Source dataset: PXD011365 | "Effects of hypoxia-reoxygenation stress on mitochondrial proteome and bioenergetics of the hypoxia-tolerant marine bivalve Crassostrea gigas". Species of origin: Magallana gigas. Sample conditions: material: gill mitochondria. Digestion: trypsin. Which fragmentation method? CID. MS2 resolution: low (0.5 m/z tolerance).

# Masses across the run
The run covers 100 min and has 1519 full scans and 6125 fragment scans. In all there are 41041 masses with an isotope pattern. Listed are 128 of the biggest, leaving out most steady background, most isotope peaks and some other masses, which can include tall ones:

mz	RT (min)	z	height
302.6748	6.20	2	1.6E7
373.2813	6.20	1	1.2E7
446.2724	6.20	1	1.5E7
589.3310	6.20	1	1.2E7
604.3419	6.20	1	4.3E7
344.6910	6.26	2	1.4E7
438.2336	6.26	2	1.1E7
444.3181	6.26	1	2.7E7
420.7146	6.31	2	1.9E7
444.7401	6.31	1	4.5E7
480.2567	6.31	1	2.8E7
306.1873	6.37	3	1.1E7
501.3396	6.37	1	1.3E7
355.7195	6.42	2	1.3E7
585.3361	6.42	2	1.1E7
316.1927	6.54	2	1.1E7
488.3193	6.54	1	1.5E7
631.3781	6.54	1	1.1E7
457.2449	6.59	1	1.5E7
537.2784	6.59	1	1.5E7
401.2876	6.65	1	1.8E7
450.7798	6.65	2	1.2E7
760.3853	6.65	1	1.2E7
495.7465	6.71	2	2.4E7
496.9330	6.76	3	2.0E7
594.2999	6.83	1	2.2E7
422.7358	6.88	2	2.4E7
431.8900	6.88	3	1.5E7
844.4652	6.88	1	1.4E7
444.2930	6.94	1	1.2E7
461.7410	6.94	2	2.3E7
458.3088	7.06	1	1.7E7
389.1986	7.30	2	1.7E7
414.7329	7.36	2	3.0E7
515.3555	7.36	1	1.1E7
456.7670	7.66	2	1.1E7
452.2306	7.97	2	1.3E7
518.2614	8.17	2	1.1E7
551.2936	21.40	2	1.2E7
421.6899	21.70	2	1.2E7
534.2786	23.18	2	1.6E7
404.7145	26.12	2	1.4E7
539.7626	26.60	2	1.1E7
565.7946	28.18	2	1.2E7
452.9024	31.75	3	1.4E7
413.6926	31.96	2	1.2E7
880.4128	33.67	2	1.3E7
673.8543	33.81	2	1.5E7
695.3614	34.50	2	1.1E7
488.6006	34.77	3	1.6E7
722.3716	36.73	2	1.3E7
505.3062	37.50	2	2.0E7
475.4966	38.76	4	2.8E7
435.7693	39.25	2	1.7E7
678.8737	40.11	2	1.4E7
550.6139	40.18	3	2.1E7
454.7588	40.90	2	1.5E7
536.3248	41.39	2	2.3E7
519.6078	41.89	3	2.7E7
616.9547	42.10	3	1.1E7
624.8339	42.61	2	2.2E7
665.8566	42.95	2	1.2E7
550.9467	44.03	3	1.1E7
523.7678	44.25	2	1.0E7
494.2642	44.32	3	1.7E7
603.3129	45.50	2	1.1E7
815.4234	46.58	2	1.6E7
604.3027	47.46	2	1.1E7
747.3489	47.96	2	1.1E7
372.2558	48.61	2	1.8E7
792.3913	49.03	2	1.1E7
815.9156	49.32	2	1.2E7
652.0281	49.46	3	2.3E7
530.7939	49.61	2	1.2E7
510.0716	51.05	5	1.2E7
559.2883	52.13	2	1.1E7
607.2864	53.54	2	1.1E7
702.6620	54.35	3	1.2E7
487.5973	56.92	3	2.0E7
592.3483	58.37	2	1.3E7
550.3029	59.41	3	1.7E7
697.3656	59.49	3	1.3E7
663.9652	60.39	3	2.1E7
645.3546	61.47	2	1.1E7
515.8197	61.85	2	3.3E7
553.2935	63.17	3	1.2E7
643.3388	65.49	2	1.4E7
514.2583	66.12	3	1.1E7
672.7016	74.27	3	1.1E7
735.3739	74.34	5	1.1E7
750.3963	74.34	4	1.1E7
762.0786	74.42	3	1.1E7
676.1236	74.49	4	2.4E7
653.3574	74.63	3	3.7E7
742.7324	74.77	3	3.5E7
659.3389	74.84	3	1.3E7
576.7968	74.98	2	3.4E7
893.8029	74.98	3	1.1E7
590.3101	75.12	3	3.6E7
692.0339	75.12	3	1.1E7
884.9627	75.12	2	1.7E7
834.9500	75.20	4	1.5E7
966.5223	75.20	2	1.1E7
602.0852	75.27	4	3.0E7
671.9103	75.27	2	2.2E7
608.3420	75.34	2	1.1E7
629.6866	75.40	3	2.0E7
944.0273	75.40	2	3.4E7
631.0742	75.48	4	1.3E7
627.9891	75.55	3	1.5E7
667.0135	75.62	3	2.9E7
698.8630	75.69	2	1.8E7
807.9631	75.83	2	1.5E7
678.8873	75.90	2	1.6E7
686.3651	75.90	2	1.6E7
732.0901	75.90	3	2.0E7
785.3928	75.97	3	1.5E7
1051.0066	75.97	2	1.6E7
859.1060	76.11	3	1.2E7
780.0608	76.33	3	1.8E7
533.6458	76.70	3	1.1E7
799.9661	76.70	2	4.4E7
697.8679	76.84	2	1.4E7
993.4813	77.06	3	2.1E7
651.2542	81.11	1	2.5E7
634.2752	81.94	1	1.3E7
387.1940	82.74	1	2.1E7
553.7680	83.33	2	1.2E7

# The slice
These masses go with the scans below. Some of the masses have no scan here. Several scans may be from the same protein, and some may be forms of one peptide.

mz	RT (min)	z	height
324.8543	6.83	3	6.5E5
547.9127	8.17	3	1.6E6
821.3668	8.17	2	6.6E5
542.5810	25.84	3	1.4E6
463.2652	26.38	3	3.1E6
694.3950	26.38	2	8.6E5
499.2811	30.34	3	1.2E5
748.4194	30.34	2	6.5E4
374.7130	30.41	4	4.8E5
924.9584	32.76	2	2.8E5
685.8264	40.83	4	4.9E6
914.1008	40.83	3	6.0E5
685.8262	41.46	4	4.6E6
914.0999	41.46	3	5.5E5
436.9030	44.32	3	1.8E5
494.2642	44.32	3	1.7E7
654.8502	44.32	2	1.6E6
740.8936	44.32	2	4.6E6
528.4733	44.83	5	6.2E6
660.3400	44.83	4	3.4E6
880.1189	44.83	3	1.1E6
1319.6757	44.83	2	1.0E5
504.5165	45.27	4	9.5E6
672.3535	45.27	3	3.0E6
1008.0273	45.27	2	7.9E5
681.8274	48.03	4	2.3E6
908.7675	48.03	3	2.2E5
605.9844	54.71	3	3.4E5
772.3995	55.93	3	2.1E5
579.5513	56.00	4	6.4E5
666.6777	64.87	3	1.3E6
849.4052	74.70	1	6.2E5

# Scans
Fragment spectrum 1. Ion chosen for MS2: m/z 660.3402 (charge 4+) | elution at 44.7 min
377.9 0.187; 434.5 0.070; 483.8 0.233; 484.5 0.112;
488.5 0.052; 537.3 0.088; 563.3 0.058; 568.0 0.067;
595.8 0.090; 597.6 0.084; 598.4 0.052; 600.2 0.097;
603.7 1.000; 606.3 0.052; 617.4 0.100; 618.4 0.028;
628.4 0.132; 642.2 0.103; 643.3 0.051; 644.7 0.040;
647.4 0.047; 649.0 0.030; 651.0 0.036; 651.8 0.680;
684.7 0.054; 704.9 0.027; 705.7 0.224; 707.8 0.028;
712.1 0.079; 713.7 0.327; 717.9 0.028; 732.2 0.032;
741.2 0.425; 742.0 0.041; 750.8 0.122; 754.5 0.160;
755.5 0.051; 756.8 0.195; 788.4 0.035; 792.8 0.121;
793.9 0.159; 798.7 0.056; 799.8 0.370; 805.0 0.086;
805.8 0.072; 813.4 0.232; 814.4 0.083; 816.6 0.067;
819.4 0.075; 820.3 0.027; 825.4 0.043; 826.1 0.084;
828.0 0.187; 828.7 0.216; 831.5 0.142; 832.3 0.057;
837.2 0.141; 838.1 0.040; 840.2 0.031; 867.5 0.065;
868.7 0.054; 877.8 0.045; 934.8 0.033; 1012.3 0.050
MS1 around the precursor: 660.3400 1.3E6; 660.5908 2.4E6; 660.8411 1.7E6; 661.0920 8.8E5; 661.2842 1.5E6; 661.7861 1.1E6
Fragment ions: 617.4 y5, 754.5 y6 +H, 377.9 y6^2, 867.5 y7 +L, 483.8 y8^2 +V, 705.7 y12^2, 741.2 y13^2 +A, 805.0 y14^2 +K, 537.3 y14^3, 603.7 y16^3 +AQ, 642.2 y17^3 +D, 756.8 y20^3 +ESK, 799.8 y21^3 +E, 831.5 b7, 837.2 b15^2, 813.4 b7-H2O, 828.0 b15-H2O^2, 713.7 y19^3 or b13-H2O^2, 618.4 y5 isotope, 755.5 y6 isotope, 832.3 b7 isotope
First choice: ELEESKDAQKATLNDVLHEQNVK, confident, 99%

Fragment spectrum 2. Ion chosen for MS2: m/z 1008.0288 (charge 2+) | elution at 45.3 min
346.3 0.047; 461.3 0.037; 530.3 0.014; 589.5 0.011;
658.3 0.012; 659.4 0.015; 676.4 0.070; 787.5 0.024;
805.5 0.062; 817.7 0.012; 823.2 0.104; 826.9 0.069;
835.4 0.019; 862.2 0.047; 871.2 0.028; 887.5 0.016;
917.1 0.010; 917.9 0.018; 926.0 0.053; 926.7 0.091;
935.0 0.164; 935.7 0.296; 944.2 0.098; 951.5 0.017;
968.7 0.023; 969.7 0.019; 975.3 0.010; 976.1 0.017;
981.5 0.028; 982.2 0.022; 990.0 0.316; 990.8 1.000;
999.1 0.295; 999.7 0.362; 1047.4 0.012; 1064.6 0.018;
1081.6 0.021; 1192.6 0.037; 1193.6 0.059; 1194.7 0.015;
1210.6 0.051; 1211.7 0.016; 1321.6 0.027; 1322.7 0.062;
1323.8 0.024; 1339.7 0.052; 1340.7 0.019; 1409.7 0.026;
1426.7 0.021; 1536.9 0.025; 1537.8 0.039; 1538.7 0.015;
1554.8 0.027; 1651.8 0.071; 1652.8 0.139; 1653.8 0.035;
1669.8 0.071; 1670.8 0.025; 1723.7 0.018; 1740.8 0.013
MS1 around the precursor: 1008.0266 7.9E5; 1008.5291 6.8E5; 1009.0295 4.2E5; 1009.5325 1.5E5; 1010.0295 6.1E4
Fragment ions: 346.3 y3 +AQK, 461.3 y4 +D, 676.4 y6 +SK, 805.5 y7 +E, 823.2 y14^2, 944.2 y16^2 +LE, 968.7 b8, 1081.6 b9 +L, 1210.6 b10 +E, 1339.7 b11 +E, 1426.7 b12 +S, 1554.8 b13 +K, 1669.8 b14 +D, 871.2 b15^2 +A, 1192.6 b10-H2O, 1193.6 b10-NH3, 1321.6 b11-H2O, 1322.7 b11-NH3, 1409.7 b12-NH3, 1536.9 b13-H2O, 1537.8 b13-NH3, 1651.8 b14-H2O, 1652.8 b14-NH3, 935.0 b16^2 or y16-H2O^2, 999.1 p-H2O^2, 1194.7 b10-NH3 isotope, 1211.7 b10 isotope, 1323.8 b11-NH3 isotope, 1340.7 b11 isotope, 1538.7 b13-NH3 isotope, 1653.8 b14-NH3 isotope, 1670.8 b14 isotope
First choice: QLEALQRELEESKDAQK, confident, 99%

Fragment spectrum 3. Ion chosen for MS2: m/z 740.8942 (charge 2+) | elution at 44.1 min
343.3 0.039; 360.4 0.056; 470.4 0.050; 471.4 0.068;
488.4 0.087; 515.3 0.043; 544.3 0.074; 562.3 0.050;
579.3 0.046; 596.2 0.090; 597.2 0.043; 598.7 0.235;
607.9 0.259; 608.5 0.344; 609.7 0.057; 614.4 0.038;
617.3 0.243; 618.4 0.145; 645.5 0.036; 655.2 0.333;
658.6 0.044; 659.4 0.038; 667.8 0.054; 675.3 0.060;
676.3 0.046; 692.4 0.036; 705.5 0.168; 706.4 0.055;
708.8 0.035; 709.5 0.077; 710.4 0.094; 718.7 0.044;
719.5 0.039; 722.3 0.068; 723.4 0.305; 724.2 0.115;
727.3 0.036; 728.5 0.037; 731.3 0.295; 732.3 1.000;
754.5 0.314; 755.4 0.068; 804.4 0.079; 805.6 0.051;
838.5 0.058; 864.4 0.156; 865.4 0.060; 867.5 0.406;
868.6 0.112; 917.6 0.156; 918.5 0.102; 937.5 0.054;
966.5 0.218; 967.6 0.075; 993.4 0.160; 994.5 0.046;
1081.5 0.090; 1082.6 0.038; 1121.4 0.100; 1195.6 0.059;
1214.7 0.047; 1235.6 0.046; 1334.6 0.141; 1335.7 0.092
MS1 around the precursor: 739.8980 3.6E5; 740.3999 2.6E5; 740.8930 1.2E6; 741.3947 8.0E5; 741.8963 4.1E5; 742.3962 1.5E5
Compared with scan 1, the neutral mass is about 1157.56 Da lighter. Recurring here: scan 1's y5, y6, y7 and y12^2.
Fragment ions: 488.4 y4, 617.3 y5 +E, 754.5 y6 +H, 867.5 y7 +L, 966.5 y8 +V, 1081.5 y9 +D, 1195.6 y10 +N, 598.7 y10^2, 655.2 y11^2 +L, 705.5 y12^2 +T, 515.3 b5, 614.4 b6 +V, 727.3 b7 +L, 864.4 b8 +H, 993.4 b9 +E, 1121.4 b10 +Q, 1235.6 b11 +N, 1334.6 b12 +V, 709.5 b7-H2O, 710.4 b7-NH3, 732.3 p-H2O^2, 755.4 y6 isotope, 865.4 b8 isotope, 868.6 y7 isotope, 967.6 y8 isotope, 994.5 b9 isotope, 1082.6 y9 isotope, 1335.7 b12 isotope
First choice: ATLNDVLHEQNVK, confident, 99%

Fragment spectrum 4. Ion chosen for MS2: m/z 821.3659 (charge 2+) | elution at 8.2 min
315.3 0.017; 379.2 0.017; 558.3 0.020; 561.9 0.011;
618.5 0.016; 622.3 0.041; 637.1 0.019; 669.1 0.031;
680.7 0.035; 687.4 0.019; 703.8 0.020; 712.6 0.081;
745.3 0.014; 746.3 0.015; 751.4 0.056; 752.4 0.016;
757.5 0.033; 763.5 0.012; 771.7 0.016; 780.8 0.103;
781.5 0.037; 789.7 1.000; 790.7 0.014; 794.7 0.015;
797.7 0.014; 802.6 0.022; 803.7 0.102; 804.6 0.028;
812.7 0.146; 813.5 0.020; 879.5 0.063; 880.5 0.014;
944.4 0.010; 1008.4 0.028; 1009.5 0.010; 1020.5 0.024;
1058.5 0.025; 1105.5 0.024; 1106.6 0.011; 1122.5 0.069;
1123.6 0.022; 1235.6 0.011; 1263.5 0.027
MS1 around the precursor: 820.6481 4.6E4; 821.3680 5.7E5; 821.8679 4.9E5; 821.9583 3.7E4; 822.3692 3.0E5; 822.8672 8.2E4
Fragment ions: 622.3 y5, 751.4 y6 +E, 879.5 y7 +K, 1008.4 y8 +E, 1122.5 y9 +N, 669.1 y11^2 +TL, 712.6 y12^2 +S, 1020.5 b9, 1263.5 b11 +NE, 1105.5 y9-NH3, 745.3 b7-H2O, 812.7 p-H2O^2, 752.4 y6 isotope, 880.5 y7 isotope, 1009.5 y8 isotope, 1106.6 y9-NH3 isotope, 1123.6 y9 isotope
First choice: SMSTLNEKENEM[Oxidation]GR, confident, 99%

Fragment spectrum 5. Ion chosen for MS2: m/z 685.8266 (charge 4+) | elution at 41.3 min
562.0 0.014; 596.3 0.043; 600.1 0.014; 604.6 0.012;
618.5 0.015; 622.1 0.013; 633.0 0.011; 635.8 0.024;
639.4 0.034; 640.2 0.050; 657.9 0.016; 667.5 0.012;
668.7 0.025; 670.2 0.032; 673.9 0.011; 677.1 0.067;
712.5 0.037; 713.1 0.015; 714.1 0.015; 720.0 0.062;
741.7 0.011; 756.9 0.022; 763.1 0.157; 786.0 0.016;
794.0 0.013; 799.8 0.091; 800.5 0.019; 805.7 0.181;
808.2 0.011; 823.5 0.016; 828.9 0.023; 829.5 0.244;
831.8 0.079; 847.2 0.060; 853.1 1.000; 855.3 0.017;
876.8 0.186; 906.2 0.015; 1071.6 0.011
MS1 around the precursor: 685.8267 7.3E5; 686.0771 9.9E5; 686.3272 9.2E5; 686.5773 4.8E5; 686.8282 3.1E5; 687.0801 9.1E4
Fragment ions: 712.5 y12^2, 829.5 y14^2 +SM[Oxidation], 763.1 y19^3, 805.7 y20^3 +Q, 853.1 y22^3 +AA, 876.8 y23^3 +A, 799.8 y20-NH3^3 or y20-H2O^3
First choice: LAAAQEEIEKSM[Oxidation]STLNEKENEM[Oxidation]GR, confident, 99%

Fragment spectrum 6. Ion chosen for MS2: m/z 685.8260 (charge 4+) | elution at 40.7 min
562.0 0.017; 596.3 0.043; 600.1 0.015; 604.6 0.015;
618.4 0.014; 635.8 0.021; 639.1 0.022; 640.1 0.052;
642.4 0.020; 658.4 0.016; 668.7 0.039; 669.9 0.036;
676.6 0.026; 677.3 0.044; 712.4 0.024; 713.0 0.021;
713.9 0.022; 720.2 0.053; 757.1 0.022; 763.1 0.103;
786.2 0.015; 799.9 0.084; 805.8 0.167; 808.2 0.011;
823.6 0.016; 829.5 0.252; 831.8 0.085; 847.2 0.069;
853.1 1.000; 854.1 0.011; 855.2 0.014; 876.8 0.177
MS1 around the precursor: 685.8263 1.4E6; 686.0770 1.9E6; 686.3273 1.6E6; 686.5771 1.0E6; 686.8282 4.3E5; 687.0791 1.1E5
Same precursor as scan 5. The peaks in common include that scan's y12^2, y14^2, y19^3, y20^3, y22^3 and y23^3.
Fragment ions: 712.4 y12^2, 829.5 y14^2 +SM[Oxidation], 763.1 y19^3, 805.8 y20^3 +Q, 853.1 y22^3 +AA, 876.8 y23^3 +A
First choice: LAAAQEEIEKSM[Oxidation]STLNEKENEM[Oxidation]GR, confident, 99%

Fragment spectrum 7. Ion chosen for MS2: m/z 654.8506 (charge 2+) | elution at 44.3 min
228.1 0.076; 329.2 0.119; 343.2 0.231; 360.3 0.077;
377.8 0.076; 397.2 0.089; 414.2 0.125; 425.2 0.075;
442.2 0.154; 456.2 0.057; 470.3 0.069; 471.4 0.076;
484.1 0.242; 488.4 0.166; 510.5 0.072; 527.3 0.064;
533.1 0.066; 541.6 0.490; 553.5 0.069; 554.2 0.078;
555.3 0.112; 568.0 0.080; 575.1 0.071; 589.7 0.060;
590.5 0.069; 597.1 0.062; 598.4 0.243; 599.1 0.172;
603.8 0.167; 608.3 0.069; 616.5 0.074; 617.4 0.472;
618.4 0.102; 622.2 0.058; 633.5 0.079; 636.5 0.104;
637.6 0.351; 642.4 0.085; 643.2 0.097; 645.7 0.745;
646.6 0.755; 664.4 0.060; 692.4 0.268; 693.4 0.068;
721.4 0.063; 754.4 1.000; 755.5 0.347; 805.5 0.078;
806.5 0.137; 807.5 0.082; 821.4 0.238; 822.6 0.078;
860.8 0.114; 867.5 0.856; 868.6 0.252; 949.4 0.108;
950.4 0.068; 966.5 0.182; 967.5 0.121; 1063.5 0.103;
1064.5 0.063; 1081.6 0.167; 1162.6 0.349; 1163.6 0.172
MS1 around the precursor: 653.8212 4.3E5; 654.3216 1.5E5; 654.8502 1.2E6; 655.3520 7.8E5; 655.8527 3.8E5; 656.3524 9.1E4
Compared with scan 3, the neutral mass is about 172.09 Da lighter. The two peak together, so the shorter may have broken off the longer in the ion source. Recurring here: that scan's y4, y5, y6, y7, y8, y9 and y10^2. Moved by the same mass: scan 3's b5 to 343.2 (b3 here), b6 to 442.2 (b4 here), b7 to 555.3 (b5 here), b8 to 692.4 (b6 here), b9 to 821.4 (b7 here).
Fragment ions: 360.3 y3 +NVK, 488.4 y4 +Q, 617.4 y5 +E, 754.4 y6 +H, 377.8 y6^2, 867.5 y7 +L, 966.5 y8 +V, 484.1 y8^2, 1081.6 y9 +D, 541.6 y9^2, 598.4 y10^2 +N, 343.2 b3 +LND, 442.2 b4 +V, 555.3 b5 +L, 692.4 b6 +H, 821.4 b7 +E, 949.4 b8 +Q, 1063.5 b9 +N, 1162.6 b10 +V, 470.3 y4-H2O, 471.4 y4-NH3, 425.2 b4-NH3, 414.2 a4, 527.3 a5, 664.4 a6, 645.7 p-H2O^2, 618.4 y5 isotope, 693.4 b6 isotope, 755.5 y6 isotope, 822.6 b7 isotope, 868.6 y7 isotope, 950.4 b8 isotope, 967.5 y8 isotope, 1163.6 b10 isotope
First choice: LNDVLHEQNVK, confident, 99%

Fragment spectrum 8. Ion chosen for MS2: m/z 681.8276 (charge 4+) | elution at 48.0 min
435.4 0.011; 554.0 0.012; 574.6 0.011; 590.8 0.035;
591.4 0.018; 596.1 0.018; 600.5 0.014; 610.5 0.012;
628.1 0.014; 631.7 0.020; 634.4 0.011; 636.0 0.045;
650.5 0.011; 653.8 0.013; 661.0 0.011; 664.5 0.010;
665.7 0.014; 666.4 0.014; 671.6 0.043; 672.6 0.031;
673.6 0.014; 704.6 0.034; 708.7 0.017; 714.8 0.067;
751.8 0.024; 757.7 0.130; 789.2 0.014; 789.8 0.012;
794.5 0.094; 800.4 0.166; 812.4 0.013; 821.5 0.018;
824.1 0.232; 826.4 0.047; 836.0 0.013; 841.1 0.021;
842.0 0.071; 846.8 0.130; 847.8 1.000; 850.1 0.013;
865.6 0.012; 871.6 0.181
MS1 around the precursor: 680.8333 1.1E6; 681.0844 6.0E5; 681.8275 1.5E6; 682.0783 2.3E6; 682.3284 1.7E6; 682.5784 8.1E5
Against scan 6, the neutral mass is about 15.99 Da lighter. Shifted by that mass, divided by the ion's charge: that scan's y12^2 to 704.6, y19^3 to 757.7, y20^3 to 800.4, y22^3 to 847.8, y23^3 to 871.6.
Fragment ions: 704.6 y12^2, 590.8 y15^3 +KSM[Oxidation], 671.6 y17^3 +IE, 757.7 y19^3 +EE, 800.4 y20^3 +Q, 824.1 y21^3 +A, 847.8 y22^3 +A, 871.6 y23^3 +A, 826.4 b8
First choice: LAAAQEEIEKSM[Oxidation]STLNEKENEMGR, probable, 85%; or LAAAQEEIEKSMSTLNEKENEM[Oxidation]GR, unlikely, 15%
Too few site-determining ions to place the modification firmly.

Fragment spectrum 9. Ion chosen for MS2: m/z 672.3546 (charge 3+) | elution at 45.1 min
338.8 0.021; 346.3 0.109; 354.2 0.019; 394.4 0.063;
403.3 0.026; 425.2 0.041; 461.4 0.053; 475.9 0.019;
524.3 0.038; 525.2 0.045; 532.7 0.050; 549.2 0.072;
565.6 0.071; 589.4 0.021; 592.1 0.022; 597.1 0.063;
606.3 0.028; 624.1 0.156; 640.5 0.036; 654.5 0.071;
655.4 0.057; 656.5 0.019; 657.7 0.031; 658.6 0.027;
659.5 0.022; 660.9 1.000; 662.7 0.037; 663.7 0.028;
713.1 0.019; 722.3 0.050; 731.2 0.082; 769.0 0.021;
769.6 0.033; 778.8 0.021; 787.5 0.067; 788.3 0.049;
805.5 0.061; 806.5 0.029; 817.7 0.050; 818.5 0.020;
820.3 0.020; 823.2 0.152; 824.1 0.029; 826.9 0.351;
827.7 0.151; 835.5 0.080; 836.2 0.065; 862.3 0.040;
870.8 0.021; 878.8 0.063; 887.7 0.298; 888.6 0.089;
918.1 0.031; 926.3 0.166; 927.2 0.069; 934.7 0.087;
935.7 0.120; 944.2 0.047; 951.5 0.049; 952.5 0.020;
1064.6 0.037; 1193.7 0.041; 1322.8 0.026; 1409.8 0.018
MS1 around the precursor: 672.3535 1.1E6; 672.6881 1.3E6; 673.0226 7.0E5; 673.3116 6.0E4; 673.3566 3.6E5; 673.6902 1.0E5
Same neutral mass as scan 2, at another charge and at about the same time. Shared peaks include scan 2's y3, y4, y7, y14^2 and y16^2.
Fragment ions: 346.3 y3 +AQK, 461.4 y4 +D, 589.4 y5 +K, 805.5 y7 +ES, 934.7 y8 +E, 524.3 y9^2 +L, 731.2 y12^2 +QRE, 823.2 y14^2 +AL, 887.7 y15^2 +E, 944.2 y16^2 +L, 835.5 b14^2, 826.9 b14-H2O^2, 926.3 b16-H2O^2, 624.1 b16^3 or y16-H2O^3, 806.5 y7 isotope
First choice: QLEALQRELEESKDAQK, confident, 99%

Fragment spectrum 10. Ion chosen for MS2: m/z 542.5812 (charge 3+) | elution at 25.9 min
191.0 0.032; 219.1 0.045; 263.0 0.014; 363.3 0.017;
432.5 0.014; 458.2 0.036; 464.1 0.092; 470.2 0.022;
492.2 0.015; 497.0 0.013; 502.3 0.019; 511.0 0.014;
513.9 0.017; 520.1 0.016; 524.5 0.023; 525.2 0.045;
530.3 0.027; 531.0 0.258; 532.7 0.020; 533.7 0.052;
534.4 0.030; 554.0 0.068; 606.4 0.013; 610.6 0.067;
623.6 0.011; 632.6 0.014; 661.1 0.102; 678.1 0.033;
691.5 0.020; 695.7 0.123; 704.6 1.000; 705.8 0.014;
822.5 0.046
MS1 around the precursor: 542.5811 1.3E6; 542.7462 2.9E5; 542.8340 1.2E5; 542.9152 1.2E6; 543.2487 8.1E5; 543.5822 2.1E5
Fragment ions: 554.0 y9^2, 610.6 y10^2 +L, 661.1 y11^2 +T, 704.6 y12^2 +S, 470.2 y12^3, 219.1 b2 +SM, 464.1 y12-H2O^3, 191.0 a2, 695.7 y12-H2O^2 or y12-NH3^2
First choice: SMSTLNEKENEMGR, confident, 99%

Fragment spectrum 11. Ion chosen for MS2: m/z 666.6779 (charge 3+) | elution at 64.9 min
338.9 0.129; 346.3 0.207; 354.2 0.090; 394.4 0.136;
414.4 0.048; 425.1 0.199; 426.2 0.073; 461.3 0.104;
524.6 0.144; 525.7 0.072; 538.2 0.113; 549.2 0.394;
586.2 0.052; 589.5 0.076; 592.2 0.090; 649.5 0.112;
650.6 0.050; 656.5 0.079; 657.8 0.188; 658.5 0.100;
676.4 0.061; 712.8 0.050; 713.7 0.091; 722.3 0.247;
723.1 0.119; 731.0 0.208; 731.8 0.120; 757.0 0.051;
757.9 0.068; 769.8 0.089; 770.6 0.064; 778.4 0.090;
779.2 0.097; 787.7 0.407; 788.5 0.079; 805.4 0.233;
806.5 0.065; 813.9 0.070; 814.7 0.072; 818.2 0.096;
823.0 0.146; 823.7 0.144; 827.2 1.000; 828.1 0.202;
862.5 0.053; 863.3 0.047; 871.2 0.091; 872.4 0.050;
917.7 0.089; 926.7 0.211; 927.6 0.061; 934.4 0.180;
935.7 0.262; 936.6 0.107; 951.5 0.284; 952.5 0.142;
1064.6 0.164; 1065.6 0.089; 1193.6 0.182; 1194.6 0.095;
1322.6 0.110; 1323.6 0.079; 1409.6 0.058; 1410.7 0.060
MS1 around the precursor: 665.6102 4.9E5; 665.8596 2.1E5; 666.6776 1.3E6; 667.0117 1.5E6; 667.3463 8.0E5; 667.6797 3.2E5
Against scan 9, the neutral mass is about 17.03 Da lighter. Shared peaks include scan 9's y3, y4, y5, y7, y8, y12^2 and y14^2. Shifted by that mass, divided by the ion's charge: that scan's b14^2 to 827.2.
Fragment ions: 346.3 y3 +AQK, 461.3 y4 +D, 589.5 y5 +K, 676.4 y6 +S, 338.9 y6^2, 805.4 y7 +E, 934.4 y8 +E, 731.0 y12^2, 787.7 y13^2 +L, 823.0 y14^2 +A, 549.2 y14^3, 592.2 y15^3 +E, 354.2 b3 +[Gln->pyro-Glu]-QLE, 425.1 b4 +A, 538.2 b5 +L, 951.5 b8 +QRE, 1064.6 b9 +L, 1193.6 b10 +E, 1322.6 b11 +E, 1409.6 b12 +S, 769.8 b13^2 +K, 827.2 b14^2 +D, 862.5 b15^2 +A, 926.7 b16^2 +Q, 778.4 y13-H2O^2, 813.9 y14-H2O^2, 426.2 b4 isotope, 806.5 y7 isotope, 952.5 b8 isotope, 1065.6 b9 isotope, 1194.6 b10 isotope, 1323.6 b11 isotope, 1410.7 b12 isotope
First choice: [Gln->pyro-Glu]-QLEALQRELEESKDAQK, confident, 99%

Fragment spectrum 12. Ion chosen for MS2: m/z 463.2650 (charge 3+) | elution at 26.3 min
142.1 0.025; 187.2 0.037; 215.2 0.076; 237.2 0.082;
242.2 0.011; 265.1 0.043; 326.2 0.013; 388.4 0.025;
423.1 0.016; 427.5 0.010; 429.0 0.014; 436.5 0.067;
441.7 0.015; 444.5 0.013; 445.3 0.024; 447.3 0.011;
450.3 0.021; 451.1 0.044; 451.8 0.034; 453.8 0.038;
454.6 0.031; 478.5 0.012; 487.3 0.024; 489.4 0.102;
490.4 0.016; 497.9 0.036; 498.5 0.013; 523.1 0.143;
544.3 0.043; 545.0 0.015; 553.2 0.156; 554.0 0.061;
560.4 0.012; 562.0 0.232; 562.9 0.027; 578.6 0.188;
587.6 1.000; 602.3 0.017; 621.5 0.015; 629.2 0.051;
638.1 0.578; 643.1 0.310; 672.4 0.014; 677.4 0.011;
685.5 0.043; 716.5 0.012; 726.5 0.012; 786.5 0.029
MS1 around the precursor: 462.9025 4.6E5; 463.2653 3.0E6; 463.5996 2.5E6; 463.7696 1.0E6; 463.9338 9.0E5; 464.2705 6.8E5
Fragment ions: 388.4 y3 +LQK, 489.4 y4 +T, 487.3 y8^2, 523.1 y9^2 +A, 587.6 y10^2 +E, 638.1 y11^2 +T, 215.2 b2 +IT, 544.3 b5 +EAE, 786.5 b7 +KN, 450.3 b8^2 +I, 578.6 y10-H2O^2, 187.2 a2, 490.4 y4 isotope
First choice: ITEAEKNITLQK, confident, 99%

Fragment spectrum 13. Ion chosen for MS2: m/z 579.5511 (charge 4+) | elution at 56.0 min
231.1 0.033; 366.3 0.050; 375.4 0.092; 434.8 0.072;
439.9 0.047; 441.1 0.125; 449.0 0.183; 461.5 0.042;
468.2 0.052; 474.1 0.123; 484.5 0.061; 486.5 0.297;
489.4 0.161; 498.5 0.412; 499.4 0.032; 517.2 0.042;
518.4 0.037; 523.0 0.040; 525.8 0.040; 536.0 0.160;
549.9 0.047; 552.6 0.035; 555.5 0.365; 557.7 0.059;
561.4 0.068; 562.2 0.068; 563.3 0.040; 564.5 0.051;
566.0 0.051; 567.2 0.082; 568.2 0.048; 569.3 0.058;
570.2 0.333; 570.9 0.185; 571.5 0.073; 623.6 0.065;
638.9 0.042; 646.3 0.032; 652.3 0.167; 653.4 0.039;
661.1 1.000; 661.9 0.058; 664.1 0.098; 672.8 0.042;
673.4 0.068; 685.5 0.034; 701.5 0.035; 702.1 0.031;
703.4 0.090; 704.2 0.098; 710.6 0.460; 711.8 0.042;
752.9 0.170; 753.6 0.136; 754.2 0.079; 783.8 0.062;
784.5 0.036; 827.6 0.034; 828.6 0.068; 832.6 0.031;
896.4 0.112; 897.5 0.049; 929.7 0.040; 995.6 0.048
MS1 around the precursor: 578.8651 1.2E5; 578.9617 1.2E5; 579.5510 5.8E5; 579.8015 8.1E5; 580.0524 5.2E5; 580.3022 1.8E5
Fragment ions: 486.5 y10^2, 536.0 y11^2 +V, 661.1 y13^2 +YS, 441.1 y13^3, 710.6 y14^2 +V, 474.1 y14^3, 832.6 y16^2 +PF, 555.5 y16^3, 753.6 y22^3, 652.3 b7, 375.4 b8^2 +P, 896.4 b9 +F, 449.0 b9^2, 995.6 b10 +V, 498.5 b10^2, 623.6 b12^2 +YS, 489.4 b10-H2O^2, 664.1 b13-H2O^2 or y20-H2O^3, 653.4 b7 isotope
First choice: GLHISGSPFVYSVGQLSSGGTHK, probable, 90%

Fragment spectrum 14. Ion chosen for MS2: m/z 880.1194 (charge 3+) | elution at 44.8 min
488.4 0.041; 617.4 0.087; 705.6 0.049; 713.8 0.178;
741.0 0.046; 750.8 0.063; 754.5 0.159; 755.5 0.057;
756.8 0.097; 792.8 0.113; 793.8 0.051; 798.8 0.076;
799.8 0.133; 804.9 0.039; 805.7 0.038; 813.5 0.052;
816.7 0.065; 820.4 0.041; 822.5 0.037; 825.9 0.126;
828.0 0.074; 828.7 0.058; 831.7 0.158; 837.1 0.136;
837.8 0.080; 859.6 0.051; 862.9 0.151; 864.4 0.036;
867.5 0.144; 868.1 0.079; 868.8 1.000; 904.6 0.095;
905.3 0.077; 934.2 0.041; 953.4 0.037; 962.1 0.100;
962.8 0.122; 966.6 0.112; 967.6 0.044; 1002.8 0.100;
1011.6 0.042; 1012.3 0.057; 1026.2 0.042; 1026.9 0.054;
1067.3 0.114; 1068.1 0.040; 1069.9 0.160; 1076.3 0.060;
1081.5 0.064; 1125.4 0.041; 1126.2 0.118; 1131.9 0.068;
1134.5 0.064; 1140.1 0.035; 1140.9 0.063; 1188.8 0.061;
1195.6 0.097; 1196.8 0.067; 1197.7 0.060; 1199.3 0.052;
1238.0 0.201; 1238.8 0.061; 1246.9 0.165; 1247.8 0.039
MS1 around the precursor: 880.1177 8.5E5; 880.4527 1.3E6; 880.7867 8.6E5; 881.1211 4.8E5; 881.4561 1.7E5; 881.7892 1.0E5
Same neutral mass as scan 1, in a different charge state and at about the same time. Shared peaks include that scan's b15^2, y5, y6, y7, y12^2, y13^2, y20^3 and y21^3.
Fragment ions: 488.4 y4, 617.4 y5 +E, 754.5 y6 +H, 867.5 y7 +L, 966.6 y8 +V, 1081.5 y9 +D, 1195.6 y10 +N, 705.6 y12^2 +TL, 741.0 y13^2 +A, 868.8 y15^2 +QK, 904.6 y16^2 +A, 962.1 y17^2 +D, 1026.2 y18^2 +K, 1069.9 y19^2 +S, 756.8 y20^3 +E, 799.8 y21^3 +E, 837.1 b15^2, 1011.6 b18^2 +VLH, 1076.3 b19^2 +E, 1140.1 b20^2 +Q, 1246.9 b22^2 +NV, 813.5 b7-H2O, 1067.3 b19-H2O^2, 755.5 y6 isotope, 967.6 y8 isotope
First choice: ELEESKDAQKATLNDVLHEQNVK, confident, 99%

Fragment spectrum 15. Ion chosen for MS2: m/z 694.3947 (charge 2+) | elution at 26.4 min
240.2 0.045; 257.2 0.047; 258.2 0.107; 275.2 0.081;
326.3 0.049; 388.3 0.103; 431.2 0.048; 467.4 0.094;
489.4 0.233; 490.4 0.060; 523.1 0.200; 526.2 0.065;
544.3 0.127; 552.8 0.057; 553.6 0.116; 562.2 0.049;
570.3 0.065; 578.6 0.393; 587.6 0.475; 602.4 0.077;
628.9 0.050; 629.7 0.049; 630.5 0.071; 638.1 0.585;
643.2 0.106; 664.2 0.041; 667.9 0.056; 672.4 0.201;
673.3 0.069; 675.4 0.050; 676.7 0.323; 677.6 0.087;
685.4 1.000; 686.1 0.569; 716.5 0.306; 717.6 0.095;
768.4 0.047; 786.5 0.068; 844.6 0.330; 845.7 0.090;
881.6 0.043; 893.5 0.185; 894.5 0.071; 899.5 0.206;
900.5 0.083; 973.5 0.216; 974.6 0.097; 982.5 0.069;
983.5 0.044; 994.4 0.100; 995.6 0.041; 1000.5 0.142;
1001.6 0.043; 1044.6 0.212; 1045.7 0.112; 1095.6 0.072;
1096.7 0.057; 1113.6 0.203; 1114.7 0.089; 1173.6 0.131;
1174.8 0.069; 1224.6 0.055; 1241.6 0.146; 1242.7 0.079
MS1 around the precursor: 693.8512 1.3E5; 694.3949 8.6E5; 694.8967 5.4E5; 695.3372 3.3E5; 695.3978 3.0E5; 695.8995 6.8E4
The same neutral mass as scan 12, at another charge and at about the same time. Shared peaks include that scan's b5, b7, y3, y4, y9^2, y10^2 and y11^2.
Fragment ions: 275.2 y2 +QK, 388.3 y3 +L, 489.4 y4 +T, 602.4 y5 +I, 716.5 y6 +N, 844.6 y7 +K, 973.5 y8 +E, 1044.6 y9 +A, 523.1 y9^2, 1173.6 y10 +E, 587.6 y10^2, 638.1 y11^2 +T, 544.3 b5, 672.4 b6 +K, 786.5 b7 +N, 899.5 b8 +I, 1000.5 b9 +T, 1113.6 b10 +L, 1241.6 b11 +Q, 257.2 y2-H2O, 258.2 y2-NH3, 526.2 b5-H2O, 768.4 b7-H2O, 881.6 b8-H2O, 982.5 b9-H2O, 1095.6 b10-H2O, 1224.6 b11-NH3, 685.4 p-H2O^2, 490.4 y4 isotope, 673.3 b6 isotope, 717.6 y6 isotope, 845.7 y7 isotope, 900.5 b8 isotope, 974.6 y8 isotope, 1001.6 b9 isotope, 1045.7 y9 isotope, 1114.7 b10 isotope, 1242.7 b11 isotope
First choice: ITEAEKNITLQK, confident, 99%

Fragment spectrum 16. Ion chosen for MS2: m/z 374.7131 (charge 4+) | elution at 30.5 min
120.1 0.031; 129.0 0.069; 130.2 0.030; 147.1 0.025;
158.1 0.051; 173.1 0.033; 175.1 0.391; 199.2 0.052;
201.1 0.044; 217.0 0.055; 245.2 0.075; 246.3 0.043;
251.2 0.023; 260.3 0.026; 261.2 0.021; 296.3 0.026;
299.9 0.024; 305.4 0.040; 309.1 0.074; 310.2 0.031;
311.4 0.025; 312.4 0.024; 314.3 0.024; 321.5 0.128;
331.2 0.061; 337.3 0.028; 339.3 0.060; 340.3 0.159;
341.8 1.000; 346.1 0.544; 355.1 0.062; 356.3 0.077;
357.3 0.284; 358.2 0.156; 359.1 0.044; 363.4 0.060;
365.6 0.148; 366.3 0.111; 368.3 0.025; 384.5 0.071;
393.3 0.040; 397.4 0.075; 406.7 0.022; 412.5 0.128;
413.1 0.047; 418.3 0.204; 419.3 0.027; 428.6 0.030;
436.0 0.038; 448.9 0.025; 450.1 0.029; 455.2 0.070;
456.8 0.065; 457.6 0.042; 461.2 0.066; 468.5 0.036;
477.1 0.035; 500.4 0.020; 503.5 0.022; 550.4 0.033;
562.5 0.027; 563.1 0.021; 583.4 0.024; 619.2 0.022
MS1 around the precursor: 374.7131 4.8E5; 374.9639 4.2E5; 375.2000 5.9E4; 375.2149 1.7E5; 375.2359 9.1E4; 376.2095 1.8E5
Fragment ions: 147.1 y1 +K, 321.5 y5^2, 418.3 y11^3, 245.2 b2 +DE, 583.4 b5 +KPI, 120.1 imm(F)
First choice: DEKPIKGSPFHIK, confident, 99%

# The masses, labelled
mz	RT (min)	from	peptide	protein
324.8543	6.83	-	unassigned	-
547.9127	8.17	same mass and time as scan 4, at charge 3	SMSTLNEKENEM[Oxidation]GR	Radixin (K1PUJ1)
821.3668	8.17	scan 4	SMSTLNEKENEM[Oxidation]GR	Radixin (K1PUJ1)
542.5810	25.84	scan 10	SMSTLNEKENEMGR	Radixin (K1PUJ1)
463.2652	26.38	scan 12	ITEAEKNITLQK	Radixin (K1PUJ1)
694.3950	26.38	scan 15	ITEAEKNITLQK	Radixin (K1PUJ1)
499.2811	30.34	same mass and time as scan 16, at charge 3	DEKPIKGSPFHIK	Filamin-A (A0A8W8J418)
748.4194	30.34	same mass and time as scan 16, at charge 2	DEKPIKGSPFHIK	Filamin-A (A0A8W8J418)
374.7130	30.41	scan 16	DEKPIKGSPFHIK	Filamin-A (A0A8W8J418)
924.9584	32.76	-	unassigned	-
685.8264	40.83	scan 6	LAAAQEEIEKSM[Oxidation]STLNEKENEM[Oxidation]GR	Radixin (K1PUJ1)
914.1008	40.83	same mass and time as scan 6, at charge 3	LAAAQEEIEKSM[Oxidation]STLNEKENEM[Oxidation]GR	Radixin (K1PUJ1)
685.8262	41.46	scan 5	LAAAQEEIEKSM[Oxidation]STLNEKENEM[Oxidation]GR	Radixin (K1PUJ1)
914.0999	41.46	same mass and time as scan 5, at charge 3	LAAAQEEIEKSM[Oxidation]STLNEKENEM[Oxidation]GR	Radixin (K1PUJ1)
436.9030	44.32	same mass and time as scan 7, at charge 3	LNDVLHEQNVK	Radixin (K1PUJ1)
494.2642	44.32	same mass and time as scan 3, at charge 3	ATLNDVLHEQNVK	Radixin (K1PUJ1)
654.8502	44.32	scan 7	LNDVLHEQNVK	Radixin (K1PUJ1)
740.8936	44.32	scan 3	ATLNDVLHEQNVK	Radixin (K1PUJ1)
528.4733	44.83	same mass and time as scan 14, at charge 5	ELEESKDAQKATLNDVLHEQNVK	Radixin (K1PUJ1)
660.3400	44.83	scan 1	ELEESKDAQKATLNDVLHEQNVK	Radixin (K1PUJ1)
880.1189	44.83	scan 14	ELEESKDAQKATLNDVLHEQNVK	Radixin (K1PUJ1)
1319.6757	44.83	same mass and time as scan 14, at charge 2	ELEESKDAQKATLNDVLHEQNVK	Radixin (K1PUJ1)
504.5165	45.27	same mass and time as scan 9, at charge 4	QLEALQRELEESKDAQK	Radixin (K1PUJ1)
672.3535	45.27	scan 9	QLEALQRELEESKDAQK	Radixin (K1PUJ1)
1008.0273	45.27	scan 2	QLEALQRELEESKDAQK	Radixin (K1PUJ1)
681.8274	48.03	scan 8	LAAAQEEIEKSM[Oxidation]STLNEKENEMGR (site uncertain)	Radixin (K1PUJ1)
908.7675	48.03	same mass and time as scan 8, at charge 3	LAAAQEEIEKSM[Oxidation]STLNEKENEMGR (site uncertain)	Radixin (K1PUJ1)
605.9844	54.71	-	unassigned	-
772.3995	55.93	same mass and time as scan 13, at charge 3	GLHISGSPFVYSVGQLSSGGTHK	Filamin-A (A0A8W8J418)
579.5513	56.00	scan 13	GLHISGSPFVYSVGQLSSGGTHK	Filamin-A (A0A8W8J418)
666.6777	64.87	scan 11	[Gln->pyro-Glu]-QLEALQRELEESKDAQK	Radixin (K1PUJ1)
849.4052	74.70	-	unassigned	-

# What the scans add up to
- Scans 1, 2, 3, 4, 5, 6, 7, 8, 9, 10, 11, 12, 14 and 15: 7 peptides of Radixin (CGI_10017309, K1PUJ1, Magallana gigas). These scans cover residues 431-454 and 520-561 of its 588 residues.
- Scans 13 and 16: 2 peptides of Filamin-A (A0A8W8J418, Magallana gigas). These scans cover residues 249-261 and 442-464 of its 867 residues.